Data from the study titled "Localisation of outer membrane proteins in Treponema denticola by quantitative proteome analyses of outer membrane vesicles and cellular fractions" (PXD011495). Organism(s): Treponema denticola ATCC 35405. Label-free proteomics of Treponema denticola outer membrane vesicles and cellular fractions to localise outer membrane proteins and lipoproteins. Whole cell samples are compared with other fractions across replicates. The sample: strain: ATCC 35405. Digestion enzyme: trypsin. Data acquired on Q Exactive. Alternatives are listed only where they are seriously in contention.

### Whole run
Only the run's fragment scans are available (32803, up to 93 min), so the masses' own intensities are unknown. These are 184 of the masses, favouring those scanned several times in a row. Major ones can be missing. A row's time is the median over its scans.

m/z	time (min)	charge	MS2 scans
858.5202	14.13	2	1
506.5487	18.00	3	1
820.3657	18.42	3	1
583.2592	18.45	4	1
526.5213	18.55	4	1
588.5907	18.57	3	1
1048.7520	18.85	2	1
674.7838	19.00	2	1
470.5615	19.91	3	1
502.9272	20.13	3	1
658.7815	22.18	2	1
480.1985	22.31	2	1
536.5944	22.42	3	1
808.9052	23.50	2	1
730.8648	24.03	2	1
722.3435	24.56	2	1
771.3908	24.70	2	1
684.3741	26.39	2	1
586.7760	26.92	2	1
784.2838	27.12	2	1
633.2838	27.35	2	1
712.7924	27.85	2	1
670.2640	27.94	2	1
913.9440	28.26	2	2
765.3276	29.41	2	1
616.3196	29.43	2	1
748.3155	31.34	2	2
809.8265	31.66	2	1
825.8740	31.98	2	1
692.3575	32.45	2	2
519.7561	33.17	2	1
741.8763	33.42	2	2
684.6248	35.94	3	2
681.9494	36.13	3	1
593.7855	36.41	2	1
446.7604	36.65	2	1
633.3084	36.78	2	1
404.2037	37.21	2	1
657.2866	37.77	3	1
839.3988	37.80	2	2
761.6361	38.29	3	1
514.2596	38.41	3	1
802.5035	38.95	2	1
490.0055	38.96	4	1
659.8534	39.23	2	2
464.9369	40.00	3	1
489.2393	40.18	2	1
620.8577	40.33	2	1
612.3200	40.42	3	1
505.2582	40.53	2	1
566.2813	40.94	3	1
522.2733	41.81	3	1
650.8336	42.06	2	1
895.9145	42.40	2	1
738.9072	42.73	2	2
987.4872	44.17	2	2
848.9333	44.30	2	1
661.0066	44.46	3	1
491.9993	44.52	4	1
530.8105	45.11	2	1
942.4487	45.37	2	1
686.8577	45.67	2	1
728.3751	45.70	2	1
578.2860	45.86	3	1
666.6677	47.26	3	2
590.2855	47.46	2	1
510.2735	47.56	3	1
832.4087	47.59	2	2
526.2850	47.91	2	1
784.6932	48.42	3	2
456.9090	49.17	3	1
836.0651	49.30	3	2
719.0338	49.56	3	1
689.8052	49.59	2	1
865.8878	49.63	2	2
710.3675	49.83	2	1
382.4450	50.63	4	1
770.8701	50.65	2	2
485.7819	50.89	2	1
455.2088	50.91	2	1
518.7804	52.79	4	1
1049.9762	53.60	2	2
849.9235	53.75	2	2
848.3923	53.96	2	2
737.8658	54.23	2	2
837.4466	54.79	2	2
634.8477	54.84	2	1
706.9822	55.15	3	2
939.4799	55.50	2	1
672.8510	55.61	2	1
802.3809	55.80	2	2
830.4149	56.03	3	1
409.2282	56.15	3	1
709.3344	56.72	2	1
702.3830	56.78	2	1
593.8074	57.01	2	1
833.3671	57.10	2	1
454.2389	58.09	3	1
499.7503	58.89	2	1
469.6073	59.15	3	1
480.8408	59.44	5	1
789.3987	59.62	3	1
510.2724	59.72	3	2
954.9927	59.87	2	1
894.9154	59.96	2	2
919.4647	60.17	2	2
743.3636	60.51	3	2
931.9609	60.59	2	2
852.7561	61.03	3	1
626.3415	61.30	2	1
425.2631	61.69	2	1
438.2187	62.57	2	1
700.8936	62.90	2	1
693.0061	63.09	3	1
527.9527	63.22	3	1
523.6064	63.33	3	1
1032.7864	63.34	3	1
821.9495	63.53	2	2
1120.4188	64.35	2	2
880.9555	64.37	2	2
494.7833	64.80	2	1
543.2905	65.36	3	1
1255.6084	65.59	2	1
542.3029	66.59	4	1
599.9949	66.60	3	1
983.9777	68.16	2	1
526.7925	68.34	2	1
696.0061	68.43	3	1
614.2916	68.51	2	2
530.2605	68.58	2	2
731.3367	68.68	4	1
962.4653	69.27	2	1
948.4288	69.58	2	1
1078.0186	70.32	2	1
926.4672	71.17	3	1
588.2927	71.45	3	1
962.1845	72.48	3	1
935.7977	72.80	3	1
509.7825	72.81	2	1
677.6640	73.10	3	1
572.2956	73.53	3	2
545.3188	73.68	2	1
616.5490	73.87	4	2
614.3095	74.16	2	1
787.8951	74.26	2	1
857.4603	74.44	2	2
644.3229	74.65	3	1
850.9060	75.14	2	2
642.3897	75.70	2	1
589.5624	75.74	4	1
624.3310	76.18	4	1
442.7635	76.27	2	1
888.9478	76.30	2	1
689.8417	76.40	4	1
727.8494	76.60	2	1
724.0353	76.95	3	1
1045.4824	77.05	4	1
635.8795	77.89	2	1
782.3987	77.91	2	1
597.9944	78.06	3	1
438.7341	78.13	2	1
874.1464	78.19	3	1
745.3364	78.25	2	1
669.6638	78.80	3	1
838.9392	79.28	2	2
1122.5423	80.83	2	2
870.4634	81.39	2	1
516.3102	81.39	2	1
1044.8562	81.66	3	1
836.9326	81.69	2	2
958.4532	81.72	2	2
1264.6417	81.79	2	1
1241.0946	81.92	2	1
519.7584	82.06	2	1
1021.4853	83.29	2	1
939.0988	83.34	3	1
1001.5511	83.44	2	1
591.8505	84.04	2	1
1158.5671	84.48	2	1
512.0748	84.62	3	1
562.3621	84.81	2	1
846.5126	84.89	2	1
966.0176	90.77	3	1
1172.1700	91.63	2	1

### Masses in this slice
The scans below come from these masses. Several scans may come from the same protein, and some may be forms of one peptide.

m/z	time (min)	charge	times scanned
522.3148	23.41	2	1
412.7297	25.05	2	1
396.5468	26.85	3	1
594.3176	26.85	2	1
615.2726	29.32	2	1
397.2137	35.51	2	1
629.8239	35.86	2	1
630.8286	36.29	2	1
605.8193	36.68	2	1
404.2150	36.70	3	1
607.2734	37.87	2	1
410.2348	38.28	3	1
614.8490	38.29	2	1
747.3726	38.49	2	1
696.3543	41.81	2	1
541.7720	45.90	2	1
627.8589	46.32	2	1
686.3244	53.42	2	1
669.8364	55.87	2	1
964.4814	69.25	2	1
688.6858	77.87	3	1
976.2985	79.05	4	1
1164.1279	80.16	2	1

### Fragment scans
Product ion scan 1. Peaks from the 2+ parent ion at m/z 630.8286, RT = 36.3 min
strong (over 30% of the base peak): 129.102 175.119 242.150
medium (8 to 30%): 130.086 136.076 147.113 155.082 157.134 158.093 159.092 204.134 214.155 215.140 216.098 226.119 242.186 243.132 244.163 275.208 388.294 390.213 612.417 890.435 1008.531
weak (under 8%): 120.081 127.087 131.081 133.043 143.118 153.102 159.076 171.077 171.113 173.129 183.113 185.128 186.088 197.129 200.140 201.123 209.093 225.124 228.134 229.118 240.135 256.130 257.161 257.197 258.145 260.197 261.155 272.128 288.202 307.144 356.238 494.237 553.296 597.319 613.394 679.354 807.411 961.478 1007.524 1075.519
Interpretation: unknown

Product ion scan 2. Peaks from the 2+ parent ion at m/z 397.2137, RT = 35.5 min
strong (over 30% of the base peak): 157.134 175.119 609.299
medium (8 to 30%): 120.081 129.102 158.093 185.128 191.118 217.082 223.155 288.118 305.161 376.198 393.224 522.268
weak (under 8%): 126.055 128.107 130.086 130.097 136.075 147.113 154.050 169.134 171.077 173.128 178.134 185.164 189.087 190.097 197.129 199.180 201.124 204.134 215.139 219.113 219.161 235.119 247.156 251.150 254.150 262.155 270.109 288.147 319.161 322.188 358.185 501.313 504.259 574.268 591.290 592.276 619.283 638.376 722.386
Interpretation: AISEAFR (99%)
Fragment matches: 120.081 -> immonium F, 157.134 -> a(2), 158.093 -> y(1)-NH3, 173.128 -> internal-IS-CO, 175.119 -> y(1), 185.128 -> b(2), 189.087 -> internal-SE-CO, 191.118 -> internal-AF-CO, 201.124 -> internal-IS, 217.082 -> internal-SE, 219.113 -> internal-AF, 254.150 -> b(3)-H2O, 270.109 -> internal-SEA-H2O, 288.118 -> internal-SEA, 305.161 -> y(2)-NH3, 322.188 -> y(2), 376.198 -> y(3)-NH3, 393.224 -> y(3), 504.259 -> y(4)-H2O, 522.268 -> y(4), 591.290 -> y(5)-H2O, 592.276 -> y(5)-NH3, 609.299 -> y(5), 722.386 -> y(6)

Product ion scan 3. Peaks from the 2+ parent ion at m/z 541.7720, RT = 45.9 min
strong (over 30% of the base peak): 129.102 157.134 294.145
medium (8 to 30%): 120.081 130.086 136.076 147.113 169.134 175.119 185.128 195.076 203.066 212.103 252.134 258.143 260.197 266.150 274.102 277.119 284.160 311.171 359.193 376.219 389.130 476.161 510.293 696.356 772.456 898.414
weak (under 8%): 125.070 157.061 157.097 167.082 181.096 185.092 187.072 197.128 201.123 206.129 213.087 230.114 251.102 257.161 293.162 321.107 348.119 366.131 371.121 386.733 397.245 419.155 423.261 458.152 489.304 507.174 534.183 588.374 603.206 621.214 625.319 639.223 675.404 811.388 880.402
Interpretation: ALSDADSYIK (99%)
Fragment matches: 129.102 -> y(1)-H2O, 130.086 -> y(1)-NH3, 136.076 -> immonium Y, 147.113 -> y(1), 157.134 -> a(2), 185.128 -> b(2), 260.197 -> y(2), 274.102 -> internal-SDA, 348.119 -> internal-DSY-H2O, 366.131 -> internal-DSY, 389.130 -> internal-SDAD, 423.261 -> y(3), 510.293 -> y(4), 625.319 -> y(5), 696.356 -> y(6), 811.388 -> y(7), 880.402 -> y(8)-H2O, 898.414 -> y(8)

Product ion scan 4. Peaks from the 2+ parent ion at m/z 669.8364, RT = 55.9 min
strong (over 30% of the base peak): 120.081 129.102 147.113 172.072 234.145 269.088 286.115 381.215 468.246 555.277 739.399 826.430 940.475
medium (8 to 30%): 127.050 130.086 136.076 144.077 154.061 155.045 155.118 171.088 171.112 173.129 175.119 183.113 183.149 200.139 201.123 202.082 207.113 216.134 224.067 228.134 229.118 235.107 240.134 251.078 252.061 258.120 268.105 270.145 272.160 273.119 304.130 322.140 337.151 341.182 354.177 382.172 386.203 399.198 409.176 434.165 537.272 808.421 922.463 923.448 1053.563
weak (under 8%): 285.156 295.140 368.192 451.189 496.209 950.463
Interpretation: NGNLNSALSSFSK (99%)
Fragment matches: 120.081 -> immonium F, 129.102 -> y(1)-H2O, 130.086 -> y(1)-NH3, 144.077 -> a(2), 147.113 -> y(1), 154.061 -> b(2)-H2O, 155.045 -> b(2)-NH3, 172.072 -> b(2), 173.129 -> internal-LS-CO, 183.113 -> internal-LS-H2O, 200.139 -> internal-NL-CO, 201.123 -> internal-LS, 202.082 -> internal-NS, 207.113 -> internal-SF-CO, 216.134 -> y(2)-H2O, 228.134 -> internal-NL, 234.145 -> y(2), 235.107 -> internal-SF, 258.120 -> a(3), 268.105 -> b(3)-H2O, 269.088 -> b(3)-NH3, 272.160 -> internal-SAL, 273.119 -> internal-NSA, 285.156 -> internal-GNL, 286.115 -> b(3), 304.130 -> internal-SSF-H2O, 322.140 -> internal-SSF, 381.215 -> y(3), 382.172 -> b(4)-NH3, 386.203 -> internal-LNSA, 399.198 -> b(4), 468.246 -> y(4), 537.272 -> y(5)-H2O, 555.277 -> y(5), 739.399 -> y(7), 808.421 -> y(8)-H2O, 826.430 -> y(8), 922.463 -> y(9)-H2O, 923.448 -> y(9)-NH3, 940.475 -> y(9), 1053.563 -> y(10)

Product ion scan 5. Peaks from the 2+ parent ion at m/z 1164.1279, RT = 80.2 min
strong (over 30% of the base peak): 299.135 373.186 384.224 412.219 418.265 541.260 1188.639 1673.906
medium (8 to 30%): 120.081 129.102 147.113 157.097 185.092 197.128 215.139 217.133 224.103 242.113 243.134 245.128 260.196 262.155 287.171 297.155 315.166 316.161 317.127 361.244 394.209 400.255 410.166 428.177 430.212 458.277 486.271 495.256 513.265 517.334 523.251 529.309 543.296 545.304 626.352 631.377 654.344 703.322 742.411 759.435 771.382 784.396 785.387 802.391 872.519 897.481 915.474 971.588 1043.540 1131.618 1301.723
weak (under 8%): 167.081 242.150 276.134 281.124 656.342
Interpretation: EIPSGGLPFQIGC(cam)VIQNVGTLK (99%)
Fragment matches: 120.081 -> immonium F, 129.102 -> y(1)-H2O, 147.113 -> y(1), 215.139 -> a(2), 224.103 -> internal-PSG-H2O, 242.113 -> internal-PSG, 243.134 -> b(2), 260.196 -> y(2), 299.135 -> internal-PSGG, 315.166 -> internal-SGGL, 317.127 -> internal-GC(cam)V, 361.244 -> y(3), 373.186 -> internal-PFQ, 400.255 -> y(4)-H2O, 412.219 -> internal-PSGGL, 418.265 -> y(4), 430.212 -> internal-IGC(cam)V, 486.271 -> internal-LPFQ, 513.265 -> a(6), 517.334 -> y(5), 523.251 -> b(6)-H2O, 541.260 -> b(6), 543.296 -> internal-PFQIG, 626.352 -> a(7), 631.377 -> y(6), 654.344 -> b(7), 703.322 -> internal-PFQIGC(cam), 742.411 -> y(7)-NH3, 759.435 -> y(7), 872.519 -> y(8), 971.588 -> y(9), 1131.618 -> y(10), 1188.639 -> y(11), 1301.723 -> y(12), 1673.906 -> y(15)

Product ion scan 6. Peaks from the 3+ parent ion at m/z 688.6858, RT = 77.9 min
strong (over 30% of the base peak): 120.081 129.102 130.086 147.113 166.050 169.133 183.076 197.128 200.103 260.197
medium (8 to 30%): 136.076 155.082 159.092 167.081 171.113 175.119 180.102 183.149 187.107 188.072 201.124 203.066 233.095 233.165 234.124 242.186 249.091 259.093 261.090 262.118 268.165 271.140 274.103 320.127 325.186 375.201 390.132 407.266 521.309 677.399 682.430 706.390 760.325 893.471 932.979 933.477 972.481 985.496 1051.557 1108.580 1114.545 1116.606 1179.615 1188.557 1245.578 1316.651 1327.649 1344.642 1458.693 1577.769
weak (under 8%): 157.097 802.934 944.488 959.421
Interpretation: AQMEEVDRLVSEGVNFLK (99%)
Fragment matches: 120.081 -> immonium F, 129.102 -> y(1)-H2O, 130.086 -> y(1)-NH3, 147.113 -> y(1), 183.076 -> b(2)-NH3, 200.103 -> b(2), 242.186 -> y(2)-H2O, 260.197 -> y(2), 271.140 -> internal-GVN, 274.103 -> internal-SEG, 375.201 -> internal-NFL, 390.132 -> internal-MEE, 407.266 -> y(3), 521.309 -> y(4), 677.399 -> y(6), 802.934 -> y(14)++, 893.471 -> y(8), 932.979 -> y(16)++, 933.477 -> y(16)++ M+1, 959.421 -> b(8)

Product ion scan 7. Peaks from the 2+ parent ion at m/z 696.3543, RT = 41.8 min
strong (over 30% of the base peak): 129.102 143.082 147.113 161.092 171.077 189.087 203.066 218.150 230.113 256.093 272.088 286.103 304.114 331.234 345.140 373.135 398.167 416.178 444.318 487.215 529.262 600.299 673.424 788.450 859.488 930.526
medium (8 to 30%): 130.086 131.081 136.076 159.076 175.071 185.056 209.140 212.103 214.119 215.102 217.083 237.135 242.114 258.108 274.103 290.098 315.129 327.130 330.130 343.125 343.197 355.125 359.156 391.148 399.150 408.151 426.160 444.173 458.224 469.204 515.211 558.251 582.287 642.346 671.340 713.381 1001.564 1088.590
Interpretation: TSDSAAADTQILAK (99%)
Fragment matches: 129.102 -> y(1)-H2O, 130.086 -> y(1)-NH3, 131.081 -> internal-SA-CO, 143.082 -> internal-AA, 147.113 -> y(1), 159.076 -> internal-SA, 161.092 -> a(2), 171.077 -> b(2)-H2O, 175.071 -> internal-SD-CO, 185.056 -> internal-SD-H2O, 189.087 -> b(2), 203.066 -> internal-SD, 212.103 -> internal-TQ-H2O, 214.119 -> internal-AAA, 217.083 -> internal-DT, 218.150 -> y(2), 230.113 -> internal-TQ, 256.093 -> internal-DSA-H2O, 258.108 -> internal-AAD, 272.088 -> internal-SDS-H2O, 274.103 -> internal-DSA, 286.103 -> b(3)-H2O, 290.098 -> internal-SDS, 304.114 -> b(3), 327.130 -> internal-DTQ-H2O, 331.234 -> y(3), 343.197 -> internal-TQI, 345.140 -> internal-DTQ, 359.156 -> internal-AADT, 373.135 -> b(4)-H2O, 391.148 -> b(4), 416.178 -> internal-ADTQ, 444.173 -> b(5)-H2O, 444.318 -> y(4), 458.224 -> internal-DTQI, 515.211 -> b(6)-H2O, 673.424 -> y(6), 788.450 -> y(7), 859.488 -> y(8), 930.526 -> y(9), 1001.564 -> y(10), 1088.590 -> y(11)

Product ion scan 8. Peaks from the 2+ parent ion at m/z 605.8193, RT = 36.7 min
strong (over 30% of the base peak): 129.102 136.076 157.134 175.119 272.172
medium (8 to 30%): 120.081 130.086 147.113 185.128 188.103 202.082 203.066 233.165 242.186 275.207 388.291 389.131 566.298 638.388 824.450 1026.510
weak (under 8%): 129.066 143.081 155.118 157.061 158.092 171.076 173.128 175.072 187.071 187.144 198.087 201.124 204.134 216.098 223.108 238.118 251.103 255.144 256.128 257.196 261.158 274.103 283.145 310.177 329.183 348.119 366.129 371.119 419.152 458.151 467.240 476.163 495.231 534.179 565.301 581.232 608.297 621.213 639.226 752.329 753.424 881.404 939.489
Relative to scan 3, this peptide measures about 128.09 Da heavier. The peaks in common include scan 3's b(2) and y(1). Shifted by that mass: scan 3's y(2) to 388.291 (y(3) here), y(4) to 638.388 (y(5) here), y(6) to 824.450 (y(7) here), y(8) to 1026.510 (y(9) here).
Interpretation: ALSDADSYIKK (99%)
Fragment matches: 129.102 -> y(1)-H2O, 130.086 -> y(1)-NH3, 136.076 -> immonium Y, 147.113 -> y(1), 157.134 -> a(2), 185.128 -> b(2), 257.196 -> y(2)-H2O, 274.103 -> internal-SDA, 275.207 -> y(2), 348.119 -> internal-DSY-H2O, 366.129 -> internal-DSY, 388.291 -> y(3), 389.131 -> internal-SDAD, 638.388 -> y(5), 824.450 -> y(7), 1026.510 -> y(9)

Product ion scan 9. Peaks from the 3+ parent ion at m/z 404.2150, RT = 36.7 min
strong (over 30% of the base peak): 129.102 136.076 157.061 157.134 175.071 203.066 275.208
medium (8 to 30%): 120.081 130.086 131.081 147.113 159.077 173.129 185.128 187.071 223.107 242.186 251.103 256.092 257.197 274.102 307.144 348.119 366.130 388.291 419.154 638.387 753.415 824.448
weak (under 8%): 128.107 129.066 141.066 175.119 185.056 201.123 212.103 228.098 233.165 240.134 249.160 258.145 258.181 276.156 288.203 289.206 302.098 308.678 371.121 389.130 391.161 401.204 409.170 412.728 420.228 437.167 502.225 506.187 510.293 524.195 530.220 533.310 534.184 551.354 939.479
Same neutral mass as scan 8, at another charge and at about the same time. Shared peaks include scan 8's b(2), y(1), y(2), y(3), y(5) and y(7).
Interpretation: ALSDADSYIKK (99%)
Fragment matches: 129.102 -> y(1)-H2O, 130.086 -> y(1)-NH3, 136.076 -> immonium Y, 147.113 -> y(1), 157.134 -> a(2), 185.128 -> b(2), 256.092 -> internal-SDA-H2O, 257.197 -> y(2)-H2O, 258.181 -> y(2)-NH3, 274.102 -> internal-SDA, 275.208 -> y(2), 302.098 -> internal-DAD, 348.119 -> internal-DSY-H2O, 366.130 -> internal-DSY, 388.291 -> y(3), 389.130 -> internal-SDAD, 412.728 -> y(7)++, 437.167 -> internal-ADSY, 551.354 -> y(4), 638.387 -> y(5), 753.415 -> y(6), 824.448 -> y(7), 939.479 -> y(8)

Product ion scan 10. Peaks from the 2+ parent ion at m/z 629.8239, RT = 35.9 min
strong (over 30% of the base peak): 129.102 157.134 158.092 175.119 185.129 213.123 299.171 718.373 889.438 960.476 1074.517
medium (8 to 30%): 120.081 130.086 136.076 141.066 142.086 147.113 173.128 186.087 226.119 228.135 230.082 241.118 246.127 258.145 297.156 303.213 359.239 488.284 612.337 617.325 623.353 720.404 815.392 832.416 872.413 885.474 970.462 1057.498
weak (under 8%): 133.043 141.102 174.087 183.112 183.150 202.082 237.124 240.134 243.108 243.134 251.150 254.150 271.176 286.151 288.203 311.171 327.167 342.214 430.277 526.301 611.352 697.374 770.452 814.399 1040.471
Interpretation: ALNAGNTEEAIR (99%)
Fragment matches: 157.134 -> a(2), 158.092 -> y(1)-NH3, 175.119 -> y(1), 185.129 -> b(2), 186.087 -> internal-NA, 228.135 -> internal-LN, 243.108 -> internal-NAG, 271.176 -> a(3), 288.203 -> y(2), 299.171 -> b(3), 342.214 -> y(3)-NH3, 359.239 -> y(3), 488.284 -> y(4), 617.325 -> y(5), 718.373 -> y(6), 814.399 -> y(7)-H2O, 815.392 -> y(7)-NH3, 832.416 -> y(7), 872.413 -> y(8)-NH3, 889.438 -> y(8), 960.476 -> y(9), 1057.498 -> y(10)-NH3, 1074.517 -> y(10)

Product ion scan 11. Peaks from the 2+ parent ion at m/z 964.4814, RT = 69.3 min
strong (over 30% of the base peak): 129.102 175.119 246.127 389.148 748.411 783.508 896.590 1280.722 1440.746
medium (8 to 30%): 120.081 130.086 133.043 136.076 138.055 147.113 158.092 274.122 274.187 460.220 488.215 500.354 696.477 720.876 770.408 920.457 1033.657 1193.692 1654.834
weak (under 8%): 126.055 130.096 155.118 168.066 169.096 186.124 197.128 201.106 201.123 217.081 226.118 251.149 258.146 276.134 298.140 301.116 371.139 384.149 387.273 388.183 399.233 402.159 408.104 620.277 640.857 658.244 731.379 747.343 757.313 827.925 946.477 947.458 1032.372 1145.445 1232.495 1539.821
Interpretation: C(cam)IDVC(cam)SC(cam)HLSPVLIVR (99%)
Fragment matches: 133.043 -> a(1), 158.092 -> y(1)-NH3, 175.119 -> y(1), 197.128 -> internal-PV, 201.123 -> internal-LS, 246.127 -> a(2), 251.149 -> internal-HL, 274.122 -> b(2), 274.187 -> y(2), 371.139 -> b(3)-H2O, 387.273 -> y(3), 389.148 -> b(3), 460.220 -> a(4), 488.215 -> b(4), 500.354 -> y(4), 640.857 -> y(11)++, 696.477 -> y(6), 720.876 -> y(12)++, 770.408 -> y(13)++, 783.508 -> y(7), 827.925 -> y(14)++, 896.590 -> y(8), 1032.372 -> b(8), 1033.657 -> y(9), 1145.445 -> b(9), 1193.692 -> y(10), 1232.495 -> b(10), 1280.722 -> y(11), 1440.746 -> y(12), 1539.821 -> y(13), 1654.834 -> y(14)

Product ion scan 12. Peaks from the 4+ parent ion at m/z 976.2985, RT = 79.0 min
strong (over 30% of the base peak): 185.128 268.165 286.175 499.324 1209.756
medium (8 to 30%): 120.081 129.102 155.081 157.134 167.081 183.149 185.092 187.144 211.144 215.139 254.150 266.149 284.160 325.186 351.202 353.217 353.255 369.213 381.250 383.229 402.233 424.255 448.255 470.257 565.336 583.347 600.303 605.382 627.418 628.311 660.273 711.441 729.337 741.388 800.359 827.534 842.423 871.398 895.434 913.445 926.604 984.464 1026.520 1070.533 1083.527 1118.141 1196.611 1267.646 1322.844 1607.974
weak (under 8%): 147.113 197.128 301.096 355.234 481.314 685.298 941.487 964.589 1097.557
Interpretation: ALTIGGGAC(cam)EKPLNVIAPIGTC(cam)VGDLIPSVVSLKPGVVK with an M+2 precursor (90%)
Fragment matches: 129.102 -> y(1)-H2O, 147.113 -> y(1), 155.081 -> internal-PG, 157.134 -> a(2), 167.081 -> internal-PS-H2O, 183.149 -> internal-PL-CO, 185.092 -> internal-PS, 185.128 -> b(2), 187.144 -> internal-LT-CO, 197.128 -> internal-LT-H2O, 211.144 -> internal-PL, 215.139 -> internal-LT, 254.150 -> internal-PGV, 266.149 -> internal-PSV-H2O, 268.165 -> b(3)-H2O, 284.160 -> internal-PSV, 286.175 -> b(3), 325.186 -> internal-PLN, 353.217 -> internal-PGVV, 369.213 -> internal-PIGT, 381.250 -> b(4)-H2O, 383.229 -> internal-PSVV, 424.255 -> internal-PLNV, 470.257 -> internal-PSVVS, 499.324 -> y(5), 583.347 -> internal-PSVVSL, 605.382 -> y(12)++, 627.418 -> y(6), 628.311 -> internal-PIGTC(cam)V, 741.388 -> b(15)++, 827.534 -> y(8), 926.604 -> y(9), 1118.141 -> y(22)++, 1209.756 -> y(12), 1322.844 -> y(13), 1607.974 -> y(16)

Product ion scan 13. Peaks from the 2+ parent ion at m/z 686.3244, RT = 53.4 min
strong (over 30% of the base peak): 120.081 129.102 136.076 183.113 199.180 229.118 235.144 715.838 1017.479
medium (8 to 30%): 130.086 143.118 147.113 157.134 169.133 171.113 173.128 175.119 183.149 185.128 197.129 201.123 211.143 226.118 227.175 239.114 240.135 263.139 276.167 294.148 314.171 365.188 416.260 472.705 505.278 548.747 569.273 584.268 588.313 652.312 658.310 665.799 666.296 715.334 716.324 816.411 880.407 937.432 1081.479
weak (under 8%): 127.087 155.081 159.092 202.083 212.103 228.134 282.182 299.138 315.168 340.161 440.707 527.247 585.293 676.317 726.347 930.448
Interpretation: IISGGPM(ox)MGFAM(ox)K (60%); IISGGPMM(ox)GFAM(ox)K (40%)
The peaks do not settle the modification site.
Fragment matches under the best match: 120.081 -> immonium F, 129.102 -> y(1)-H2O, 130.086 -> y(1)-NH3, 147.113 -> y(1), 199.180 -> a(2), 202.083 -> internal-SGG, 212.103 -> internal-GGP, 227.175 -> b(2), 294.148 -> y(2), 315.168 -> internal-ISGG, 365.188 -> y(3), 440.707 -> y(8)-CH4SO++, 472.705 -> y(8)++, 505.278 -> y(5)-CH4SO, 569.273 -> y(5), 880.407 -> y(8)-CH4SO, 937.432 -> y(9)-CH4SO, 1081.479 -> y(11)-CH4SO

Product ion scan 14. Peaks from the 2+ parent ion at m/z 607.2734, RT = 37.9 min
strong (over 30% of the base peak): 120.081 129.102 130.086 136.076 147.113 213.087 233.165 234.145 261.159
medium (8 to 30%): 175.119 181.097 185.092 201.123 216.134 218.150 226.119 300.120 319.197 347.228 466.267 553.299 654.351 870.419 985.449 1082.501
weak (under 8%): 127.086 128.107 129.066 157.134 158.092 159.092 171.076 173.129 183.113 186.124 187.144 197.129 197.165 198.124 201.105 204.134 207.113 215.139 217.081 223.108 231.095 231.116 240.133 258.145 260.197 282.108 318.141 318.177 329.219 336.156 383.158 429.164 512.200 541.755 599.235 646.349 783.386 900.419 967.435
Interpretation: MPDSETSFTAK (99%)
Fragment matches: 120.081 -> immonium F, 129.102 -> y(1)-H2O, 130.086 -> y(1)-NH3, 147.113 -> y(1), 201.105 -> a(2), 201.123 -> y(2)-NH3, 218.150 -> y(2), 282.108 -> internal-PDS-H2O, 300.120 -> internal-PDS, 319.197 -> y(3), 336.156 -> internal-TSF, 429.164 -> internal-PDSE, 466.267 -> y(4), 541.755 -> y(10)++, 553.299 -> y(5), 654.351 -> y(6), 783.386 -> y(7), 870.419 -> y(8), 967.435 -> y(9)-H2O, 985.449 -> y(9), 1082.501 -> y(10)

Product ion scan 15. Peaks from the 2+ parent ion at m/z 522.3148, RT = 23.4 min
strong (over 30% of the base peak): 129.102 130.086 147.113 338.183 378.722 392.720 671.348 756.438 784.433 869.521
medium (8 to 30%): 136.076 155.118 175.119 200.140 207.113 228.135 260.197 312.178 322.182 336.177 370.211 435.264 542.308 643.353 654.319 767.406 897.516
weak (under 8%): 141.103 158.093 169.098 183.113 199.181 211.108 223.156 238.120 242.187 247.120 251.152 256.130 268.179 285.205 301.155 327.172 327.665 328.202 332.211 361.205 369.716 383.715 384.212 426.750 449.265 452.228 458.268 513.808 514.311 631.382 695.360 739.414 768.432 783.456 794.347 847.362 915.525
Interpretation: KRQEELIK (99%)
Fragment matches: 129.102 -> y(1)-H2O, 130.086 -> y(1)-NH3, 147.113 -> y(1), 242.187 -> y(2)-H2O, 260.197 -> y(2), 268.179 -> b(2)-NH3, 285.205 -> b(2), 327.172 -> b(5)-H2O++, 327.665 -> b(5)-NH3++, 336.177 -> b(5)++, 383.715 -> b(6)-H2O++, 392.720 -> b(6)++, 449.265 -> b(7)++, 458.268 -> y(7)++, 514.311 -> a(4), 542.308 -> b(4), 643.353 -> a(5), 654.319 -> b(5)-NH3, 671.348 -> b(5), 756.438 -> a(6), 767.406 -> b(6)-NH3, 784.433 -> b(6), 869.521 -> a(7), 897.516 -> b(7), 915.525 -> y(7)

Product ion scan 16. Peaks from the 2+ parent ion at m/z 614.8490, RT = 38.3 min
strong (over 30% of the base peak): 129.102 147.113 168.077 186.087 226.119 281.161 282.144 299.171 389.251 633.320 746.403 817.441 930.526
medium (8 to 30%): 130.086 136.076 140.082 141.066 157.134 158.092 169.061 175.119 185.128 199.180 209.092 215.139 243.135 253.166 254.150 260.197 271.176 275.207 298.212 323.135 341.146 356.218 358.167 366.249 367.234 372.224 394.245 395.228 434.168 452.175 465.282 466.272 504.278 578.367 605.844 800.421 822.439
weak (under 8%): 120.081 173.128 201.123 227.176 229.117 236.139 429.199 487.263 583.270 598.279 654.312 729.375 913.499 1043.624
Interpretation: QGIIALEDNKK (99%)
Fragment matches: 129.102 -> y(1)-H2O, 130.086 -> y(1)-NH3, 147.113 -> y(1), 157.134 -> internal-IA-CO, 158.092 -> a(2), 168.077 -> b(2)-H2O, 169.061 -> b(2)-NH3, 185.128 -> internal-IA, 186.087 -> b(2), 199.180 -> internal-II-CO, 215.139 -> internal-LE-CO, 227.176 -> internal-II, 243.135 -> internal-LE, 271.176 -> a(3), 275.207 -> y(2), 281.161 -> b(3)-H2O, 282.144 -> b(3)-NH3, 298.212 -> internal-IIA, 299.171 -> b(3), 372.224 -> y(3)-NH3, 389.251 -> y(3), 394.245 -> b(4)-H2O, 395.228 -> b(4)-NH3, 429.199 -> internal-ALED, 465.282 -> b(5)-H2O, 504.278 -> y(4), 578.367 -> b(6)-H2O, 605.844 -> precursor-H2O++, 633.320 -> y(5), 729.375 -> y(6)-NH3, 746.403 -> y(6), 800.421 -> y(7)-NH3, 817.441 -> y(7), 822.439 -> b(8)-H2O, 913.499 -> y(8)-NH3, 930.526 -> y(8)

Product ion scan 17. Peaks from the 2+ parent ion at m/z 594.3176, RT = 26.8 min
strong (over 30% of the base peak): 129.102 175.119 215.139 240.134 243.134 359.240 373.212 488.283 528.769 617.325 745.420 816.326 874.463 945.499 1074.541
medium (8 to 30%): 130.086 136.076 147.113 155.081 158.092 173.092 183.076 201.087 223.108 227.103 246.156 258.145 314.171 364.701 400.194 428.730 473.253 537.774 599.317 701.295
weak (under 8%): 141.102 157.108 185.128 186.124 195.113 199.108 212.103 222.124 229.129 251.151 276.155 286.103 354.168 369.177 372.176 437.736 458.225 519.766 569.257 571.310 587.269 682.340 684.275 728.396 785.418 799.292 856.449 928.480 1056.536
Interpretation: IEAEKEELAR (99%)
Fragment matches: 157.108 -> y(1)-H2O, 158.092 -> y(1)-NH3, 173.092 -> internal-EA-CO, 175.119 -> y(1), 183.076 -> internal-EA-H2O, 185.128 -> internal-LA, 201.087 -> internal-EA, 215.139 -> a(2), 229.129 -> y(2)-NH3, 240.134 -> internal-EK-H2O, 243.134 -> b(2), 246.156 -> y(2), 258.145 -> internal-EK, 314.171 -> b(3), 354.168 -> internal-EEL-H2O, 359.240 -> y(3), 364.701 -> y(6)-NH3++, 372.176 -> internal-EEL, 373.212 -> y(6)++, 428.730 -> y(7)-H2O++, 437.736 -> y(7)++, 458.225 -> internal-EAEK, 473.253 -> y(8)++, 488.283 -> y(4), 528.769 -> y(9)-H2O++, 537.774 -> y(9)++, 571.310 -> b(5), 599.317 -> y(5)-H2O, 617.325 -> y(5), 682.340 -> b(6)-H2O, 728.396 -> y(6)-NH3, 745.420 -> y(6), 856.449 -> y(7)-H2O, 874.463 -> y(7), 928.480 -> y(8)-NH3, 945.499 -> y(8), 1056.536 -> y(9)-H2O, 1074.541 -> y(9)

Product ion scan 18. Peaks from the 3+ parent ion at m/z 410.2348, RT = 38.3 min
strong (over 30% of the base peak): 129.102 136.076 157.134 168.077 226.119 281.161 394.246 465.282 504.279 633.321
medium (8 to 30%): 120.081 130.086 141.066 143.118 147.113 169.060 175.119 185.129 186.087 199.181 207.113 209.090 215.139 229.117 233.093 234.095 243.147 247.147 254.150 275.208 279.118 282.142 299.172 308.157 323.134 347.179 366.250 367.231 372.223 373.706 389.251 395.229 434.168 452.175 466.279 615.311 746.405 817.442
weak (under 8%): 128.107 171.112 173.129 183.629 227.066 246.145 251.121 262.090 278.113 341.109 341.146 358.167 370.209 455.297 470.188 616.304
The same neutral mass as scan 16, at another charge and at about the same time. The peaks in common include scan 16's b(3), y(1), y(2), y(3), y(4), y(5), y(6) and y(7).
Interpretation: QGIIALEDNKK (99%)
Fragment matches: 129.102 -> y(1)-H2O, 130.086 -> y(1)-NH3, 143.118 -> internal-GI-CO, 147.113 -> y(1), 157.134 -> internal-IA-CO, 168.077 -> b(2)-H2O, 169.060 -> b(2)-NH3, 171.112 -> internal-GI, 185.129 -> internal-IA, 186.087 -> b(2), 243.147 -> internal-NK, 275.208 -> y(2), 281.161 -> b(3)-H2O, 282.142 -> b(3)-NH3, 299.172 -> b(3), 308.157 -> y(5)-H2O++, 372.223 -> y(3)-NH3, 373.706 -> y(6)++, 389.251 -> y(3), 394.246 -> b(4)-H2O, 395.229 -> b(4)-NH3, 465.282 -> b(5)-H2O, 504.279 -> y(4), 615.311 -> y(5)-H2O, 633.321 -> y(5), 746.405 -> y(6), 817.442 -> y(7)

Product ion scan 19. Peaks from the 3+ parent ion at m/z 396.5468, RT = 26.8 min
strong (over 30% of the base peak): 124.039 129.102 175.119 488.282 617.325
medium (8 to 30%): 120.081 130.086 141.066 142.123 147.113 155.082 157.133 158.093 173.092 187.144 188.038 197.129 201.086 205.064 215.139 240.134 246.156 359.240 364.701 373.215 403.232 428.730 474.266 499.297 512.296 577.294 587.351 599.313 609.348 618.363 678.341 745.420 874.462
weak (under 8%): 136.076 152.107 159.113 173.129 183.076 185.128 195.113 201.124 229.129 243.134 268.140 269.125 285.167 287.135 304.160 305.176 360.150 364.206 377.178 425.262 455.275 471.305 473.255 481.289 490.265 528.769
The same neutral mass as scan 17, at another charge and at about the same time. Recurring here: that scan's y(2), y(3), y(4), y(5), y(6), y(6)++, y(7) and y(8)++.
Interpretation: IEAEKEELAR (99%)
Fragment matches: 158.093 -> y(1)-NH3, 175.119 -> y(1), 215.139 -> a(2), 229.129 -> y(2)-NH3, 243.134 -> b(2), 246.156 -> y(2), 359.240 -> y(3), 364.206 -> y(6)-H2O++, 364.701 -> y(6)-NH3++, 373.215 -> y(6)++, 428.730 -> y(7)-H2O++, 473.255 -> y(8)++, 488.282 -> y(4), 528.769 -> y(9)-H2O++, 599.313 -> y(5)-H2O, 617.325 -> y(5), 745.420 -> y(6), 874.462 -> y(7)

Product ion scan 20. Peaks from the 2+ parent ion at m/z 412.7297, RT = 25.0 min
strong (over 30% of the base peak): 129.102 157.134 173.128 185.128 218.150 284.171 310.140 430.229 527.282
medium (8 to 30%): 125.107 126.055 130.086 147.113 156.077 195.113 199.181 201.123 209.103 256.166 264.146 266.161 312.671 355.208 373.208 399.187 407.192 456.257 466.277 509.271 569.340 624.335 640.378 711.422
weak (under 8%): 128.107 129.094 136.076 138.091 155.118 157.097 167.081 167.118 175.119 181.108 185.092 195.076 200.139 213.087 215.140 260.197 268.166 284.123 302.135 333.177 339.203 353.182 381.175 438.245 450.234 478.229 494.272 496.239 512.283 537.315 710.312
Interpretation: LSPPPDAK (99%)
Fragment matches: 129.102 -> y(1)-H2O, 130.086 -> y(1)-NH3, 147.113 -> y(1), 173.128 -> a(2), 200.139 -> y(2)-H2O, 201.123 -> b(2), 218.150 -> y(2), 264.146 -> y(5)++, 284.123 -> internal-PDA, 310.140 -> internal-PPD, 312.671 -> y(6)++, 333.177 -> y(3), 381.175 -> internal-PPDA, 407.192 -> internal-PPPD, 430.229 -> y(4), 478.229 -> internal-PPPDA, 509.271 -> y(5)-H2O, 527.282 -> y(5), 624.335 -> y(6)

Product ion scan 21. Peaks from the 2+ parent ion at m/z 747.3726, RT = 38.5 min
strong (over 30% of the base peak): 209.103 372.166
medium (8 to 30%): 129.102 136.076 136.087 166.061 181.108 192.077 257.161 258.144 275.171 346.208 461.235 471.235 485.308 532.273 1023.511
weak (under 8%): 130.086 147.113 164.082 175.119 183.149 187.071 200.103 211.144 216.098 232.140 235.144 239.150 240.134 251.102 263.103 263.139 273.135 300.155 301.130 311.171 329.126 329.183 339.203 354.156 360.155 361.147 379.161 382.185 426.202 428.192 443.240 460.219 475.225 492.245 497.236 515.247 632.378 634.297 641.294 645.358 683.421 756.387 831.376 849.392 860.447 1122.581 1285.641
Interpretation: AHYVYSQIADAQK (99%)
Fragment matches: 129.102 -> y(1)-H2O, 130.086 -> y(1)-NH3, 136.076 -> immonium Y, 147.113 -> y(1), 181.108 -> a(2), 187.071 -> internal-AD, 200.103 -> internal-AQ, 209.103 -> b(2), 216.098 -> internal-SQ, 235.144 -> internal-YV-CO, 251.102 -> internal-YS, 257.161 -> y(2)-H2O, 258.144 -> y(2)-NH3, 263.139 -> internal-YV, 273.135 -> internal-HY-CO, 275.171 -> y(2), 300.155 -> internal-IAD, 301.130 -> internal-HY, 329.183 -> y(3)-NH3, 346.208 -> y(3), 354.156 -> b(3)-H2O, 372.166 -> b(3), 379.161 -> internal-YSQ, 426.202 -> internal-YVY, 443.240 -> a(4), 461.235 -> y(4), 471.235 -> b(4), 492.245 -> internal-YSQI, 515.247 -> y(5)-NH3, 532.273 -> y(5), 634.297 -> b(5), 645.358 -> y(6), 756.387 -> y(7)-NH3, 831.376 -> b(7)-H2O, 849.392 -> b(7), 860.447 -> y(8), 1023.511 -> y(9), 1122.581 -> y(10), 1285.641 -> y(11)

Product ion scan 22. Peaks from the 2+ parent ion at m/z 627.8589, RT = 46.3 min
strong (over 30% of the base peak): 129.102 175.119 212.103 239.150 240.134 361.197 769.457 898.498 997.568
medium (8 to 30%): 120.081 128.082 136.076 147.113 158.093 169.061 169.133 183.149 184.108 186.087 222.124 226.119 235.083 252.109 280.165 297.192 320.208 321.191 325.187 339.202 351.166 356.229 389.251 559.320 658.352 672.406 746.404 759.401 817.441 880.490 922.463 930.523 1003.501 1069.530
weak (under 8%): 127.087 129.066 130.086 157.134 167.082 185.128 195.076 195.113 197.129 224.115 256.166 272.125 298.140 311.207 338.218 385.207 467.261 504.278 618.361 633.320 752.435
Against scan 16, this peptide measures about 26.02 Da heavier. The peaks in common include that scan's y(1), y(3), y(4), y(5), y(6), y(7) and y(8). Shifted by that mass: scan 16's b(2) to 212.103, b(3) to 325.187.
Interpretation: (+26)-QGIIALEDNKK (85%)
Fragment matches: 127.087 -> a(1), 129.102 -> y(1)-H2O, 130.086 -> y(1)-NH3, 147.113 -> y(1), 184.108 -> a(2), 195.076 -> b(2)-NH3, 212.103 -> b(2), 297.192 -> a(3), 325.187 -> b(3), 389.251 -> y(3), 504.278 -> y(4), 633.320 -> y(5), 746.404 -> y(6), 817.441 -> y(7), 930.523 -> y(8)

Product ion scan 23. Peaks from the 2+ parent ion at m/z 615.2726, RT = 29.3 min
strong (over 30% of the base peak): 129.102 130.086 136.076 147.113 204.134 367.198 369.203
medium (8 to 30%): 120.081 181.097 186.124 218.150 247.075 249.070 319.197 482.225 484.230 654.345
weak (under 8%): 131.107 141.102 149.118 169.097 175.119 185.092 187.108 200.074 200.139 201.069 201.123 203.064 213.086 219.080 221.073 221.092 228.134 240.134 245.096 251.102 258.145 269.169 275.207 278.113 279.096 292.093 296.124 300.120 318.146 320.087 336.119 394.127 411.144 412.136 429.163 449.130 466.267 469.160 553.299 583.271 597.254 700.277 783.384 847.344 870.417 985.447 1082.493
Against scan 14, the neutral mass is about 16.00 Da heavier. The peaks in common include scan 14's y(3), y(4), y(5), y(6), y(7), y(8), y(9) and y(10).
Interpretation: M(ox)PDSETSFTAK (99%)
Fragment matches: 120.081 -> immonium F, 129.102 -> y(1)-H2O, 130.086 -> y(1)-NH3, 147.113 -> y(1), 181.097 -> b(2)-CH4SO, 200.139 -> y(2)-H2O, 201.123 -> y(2)-NH3, 218.150 -> y(2), 245.096 -> b(2), 296.124 -> b(3)-CH4SO, 300.120 -> internal-PDS, 319.197 -> y(3), 429.163 -> internal-PDSE, 466.267 -> y(4), 553.299 -> y(5), 583.271 -> precursor-CH4SO++, 654.345 -> y(6), 700.277 -> b(7)-CH4SO, 783.384 -> y(7), 847.344 -> b(8)-CH4SO, 870.417 -> y(8), 985.447 -> y(9), 1082.493 -> y(10)

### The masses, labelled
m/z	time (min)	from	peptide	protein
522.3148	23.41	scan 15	KRQEELIK	TPR domain protein (Q73NM5)
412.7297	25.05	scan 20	LSPPPDAK	nqrA
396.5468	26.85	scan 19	IEAEKEELAR	TPR domain protein (Q73NM5)
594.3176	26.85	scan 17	IEAEKEELAR	TPR domain protein (Q73NM5)
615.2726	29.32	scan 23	M(ox)PDSETSFTAK	TPR domain protein (Q73NM5)
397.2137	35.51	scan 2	AISEAFR	nqrA
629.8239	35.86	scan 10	ALNAGNTEEAIR	nqrA
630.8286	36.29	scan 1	unknown	-
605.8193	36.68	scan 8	ALSDADSYIKK	TPR domain protein (Q73NM5)
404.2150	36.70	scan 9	ALSDADSYIKK	TPR domain protein (Q73NM5)
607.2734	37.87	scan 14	MPDSETSFTAK	TPR domain protein (Q73NM5)
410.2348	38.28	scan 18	QGIIALEDNKK	nqrA
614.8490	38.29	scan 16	QGIIALEDNKK	nqrA
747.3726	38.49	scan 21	AHYVYSQIADAQK	TPR domain protein (Q73NM5)
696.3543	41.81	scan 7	TSDSAAADTQILAK	TPR domain protein (Q73NM5)
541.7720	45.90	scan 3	ALSDADSYIK	TPR domain protein (Q73NM5)
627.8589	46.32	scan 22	(+26)-QGIIALEDNKK	nqrA
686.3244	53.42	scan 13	IISGGPM(ox)MGFAM(ox)K (site uncertain)	nqrA
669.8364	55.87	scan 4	NGNLNSALSSFSK	TPR domain protein (Q73NM5)
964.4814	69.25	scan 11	C(cam)IDVC(cam)SC(cam)HLSPVLIVR	nqrA
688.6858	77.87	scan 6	AQMEEVDRLVSEGVNFLK	TPR domain protein (Q73NM5)
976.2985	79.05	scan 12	ALTIGGGAC(cam)EKPLNVIAPIGTC(cam)VGDLIPSVVSLKPGVVK with an M+2 precursor	nqrA
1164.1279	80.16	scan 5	EIPSGGLPFQIGC(cam)VIQNVGTLK	nqrA

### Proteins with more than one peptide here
- Scans 2, 5, 10, 11, 12, 13, 16, 18, 20 and 22: 8 peptides of Ion-translocating oxidoreductase complex subunit C (nqrA, Q73PG1). These scans cover residues 146-153, 197-207, 257-285, 294-345 and 380-407 of its 480 residues.
- Scans 3, 4, 6, 7, 8, 9, 14, 15, 17, 19, 21 and 23: 9 peptides of TPR domain protein (TDE_1127, Q73NM5). These scans cover residues 33-56, 128-135, 250-280, 285-295, 320-330 and 341-353 of its 725 residues.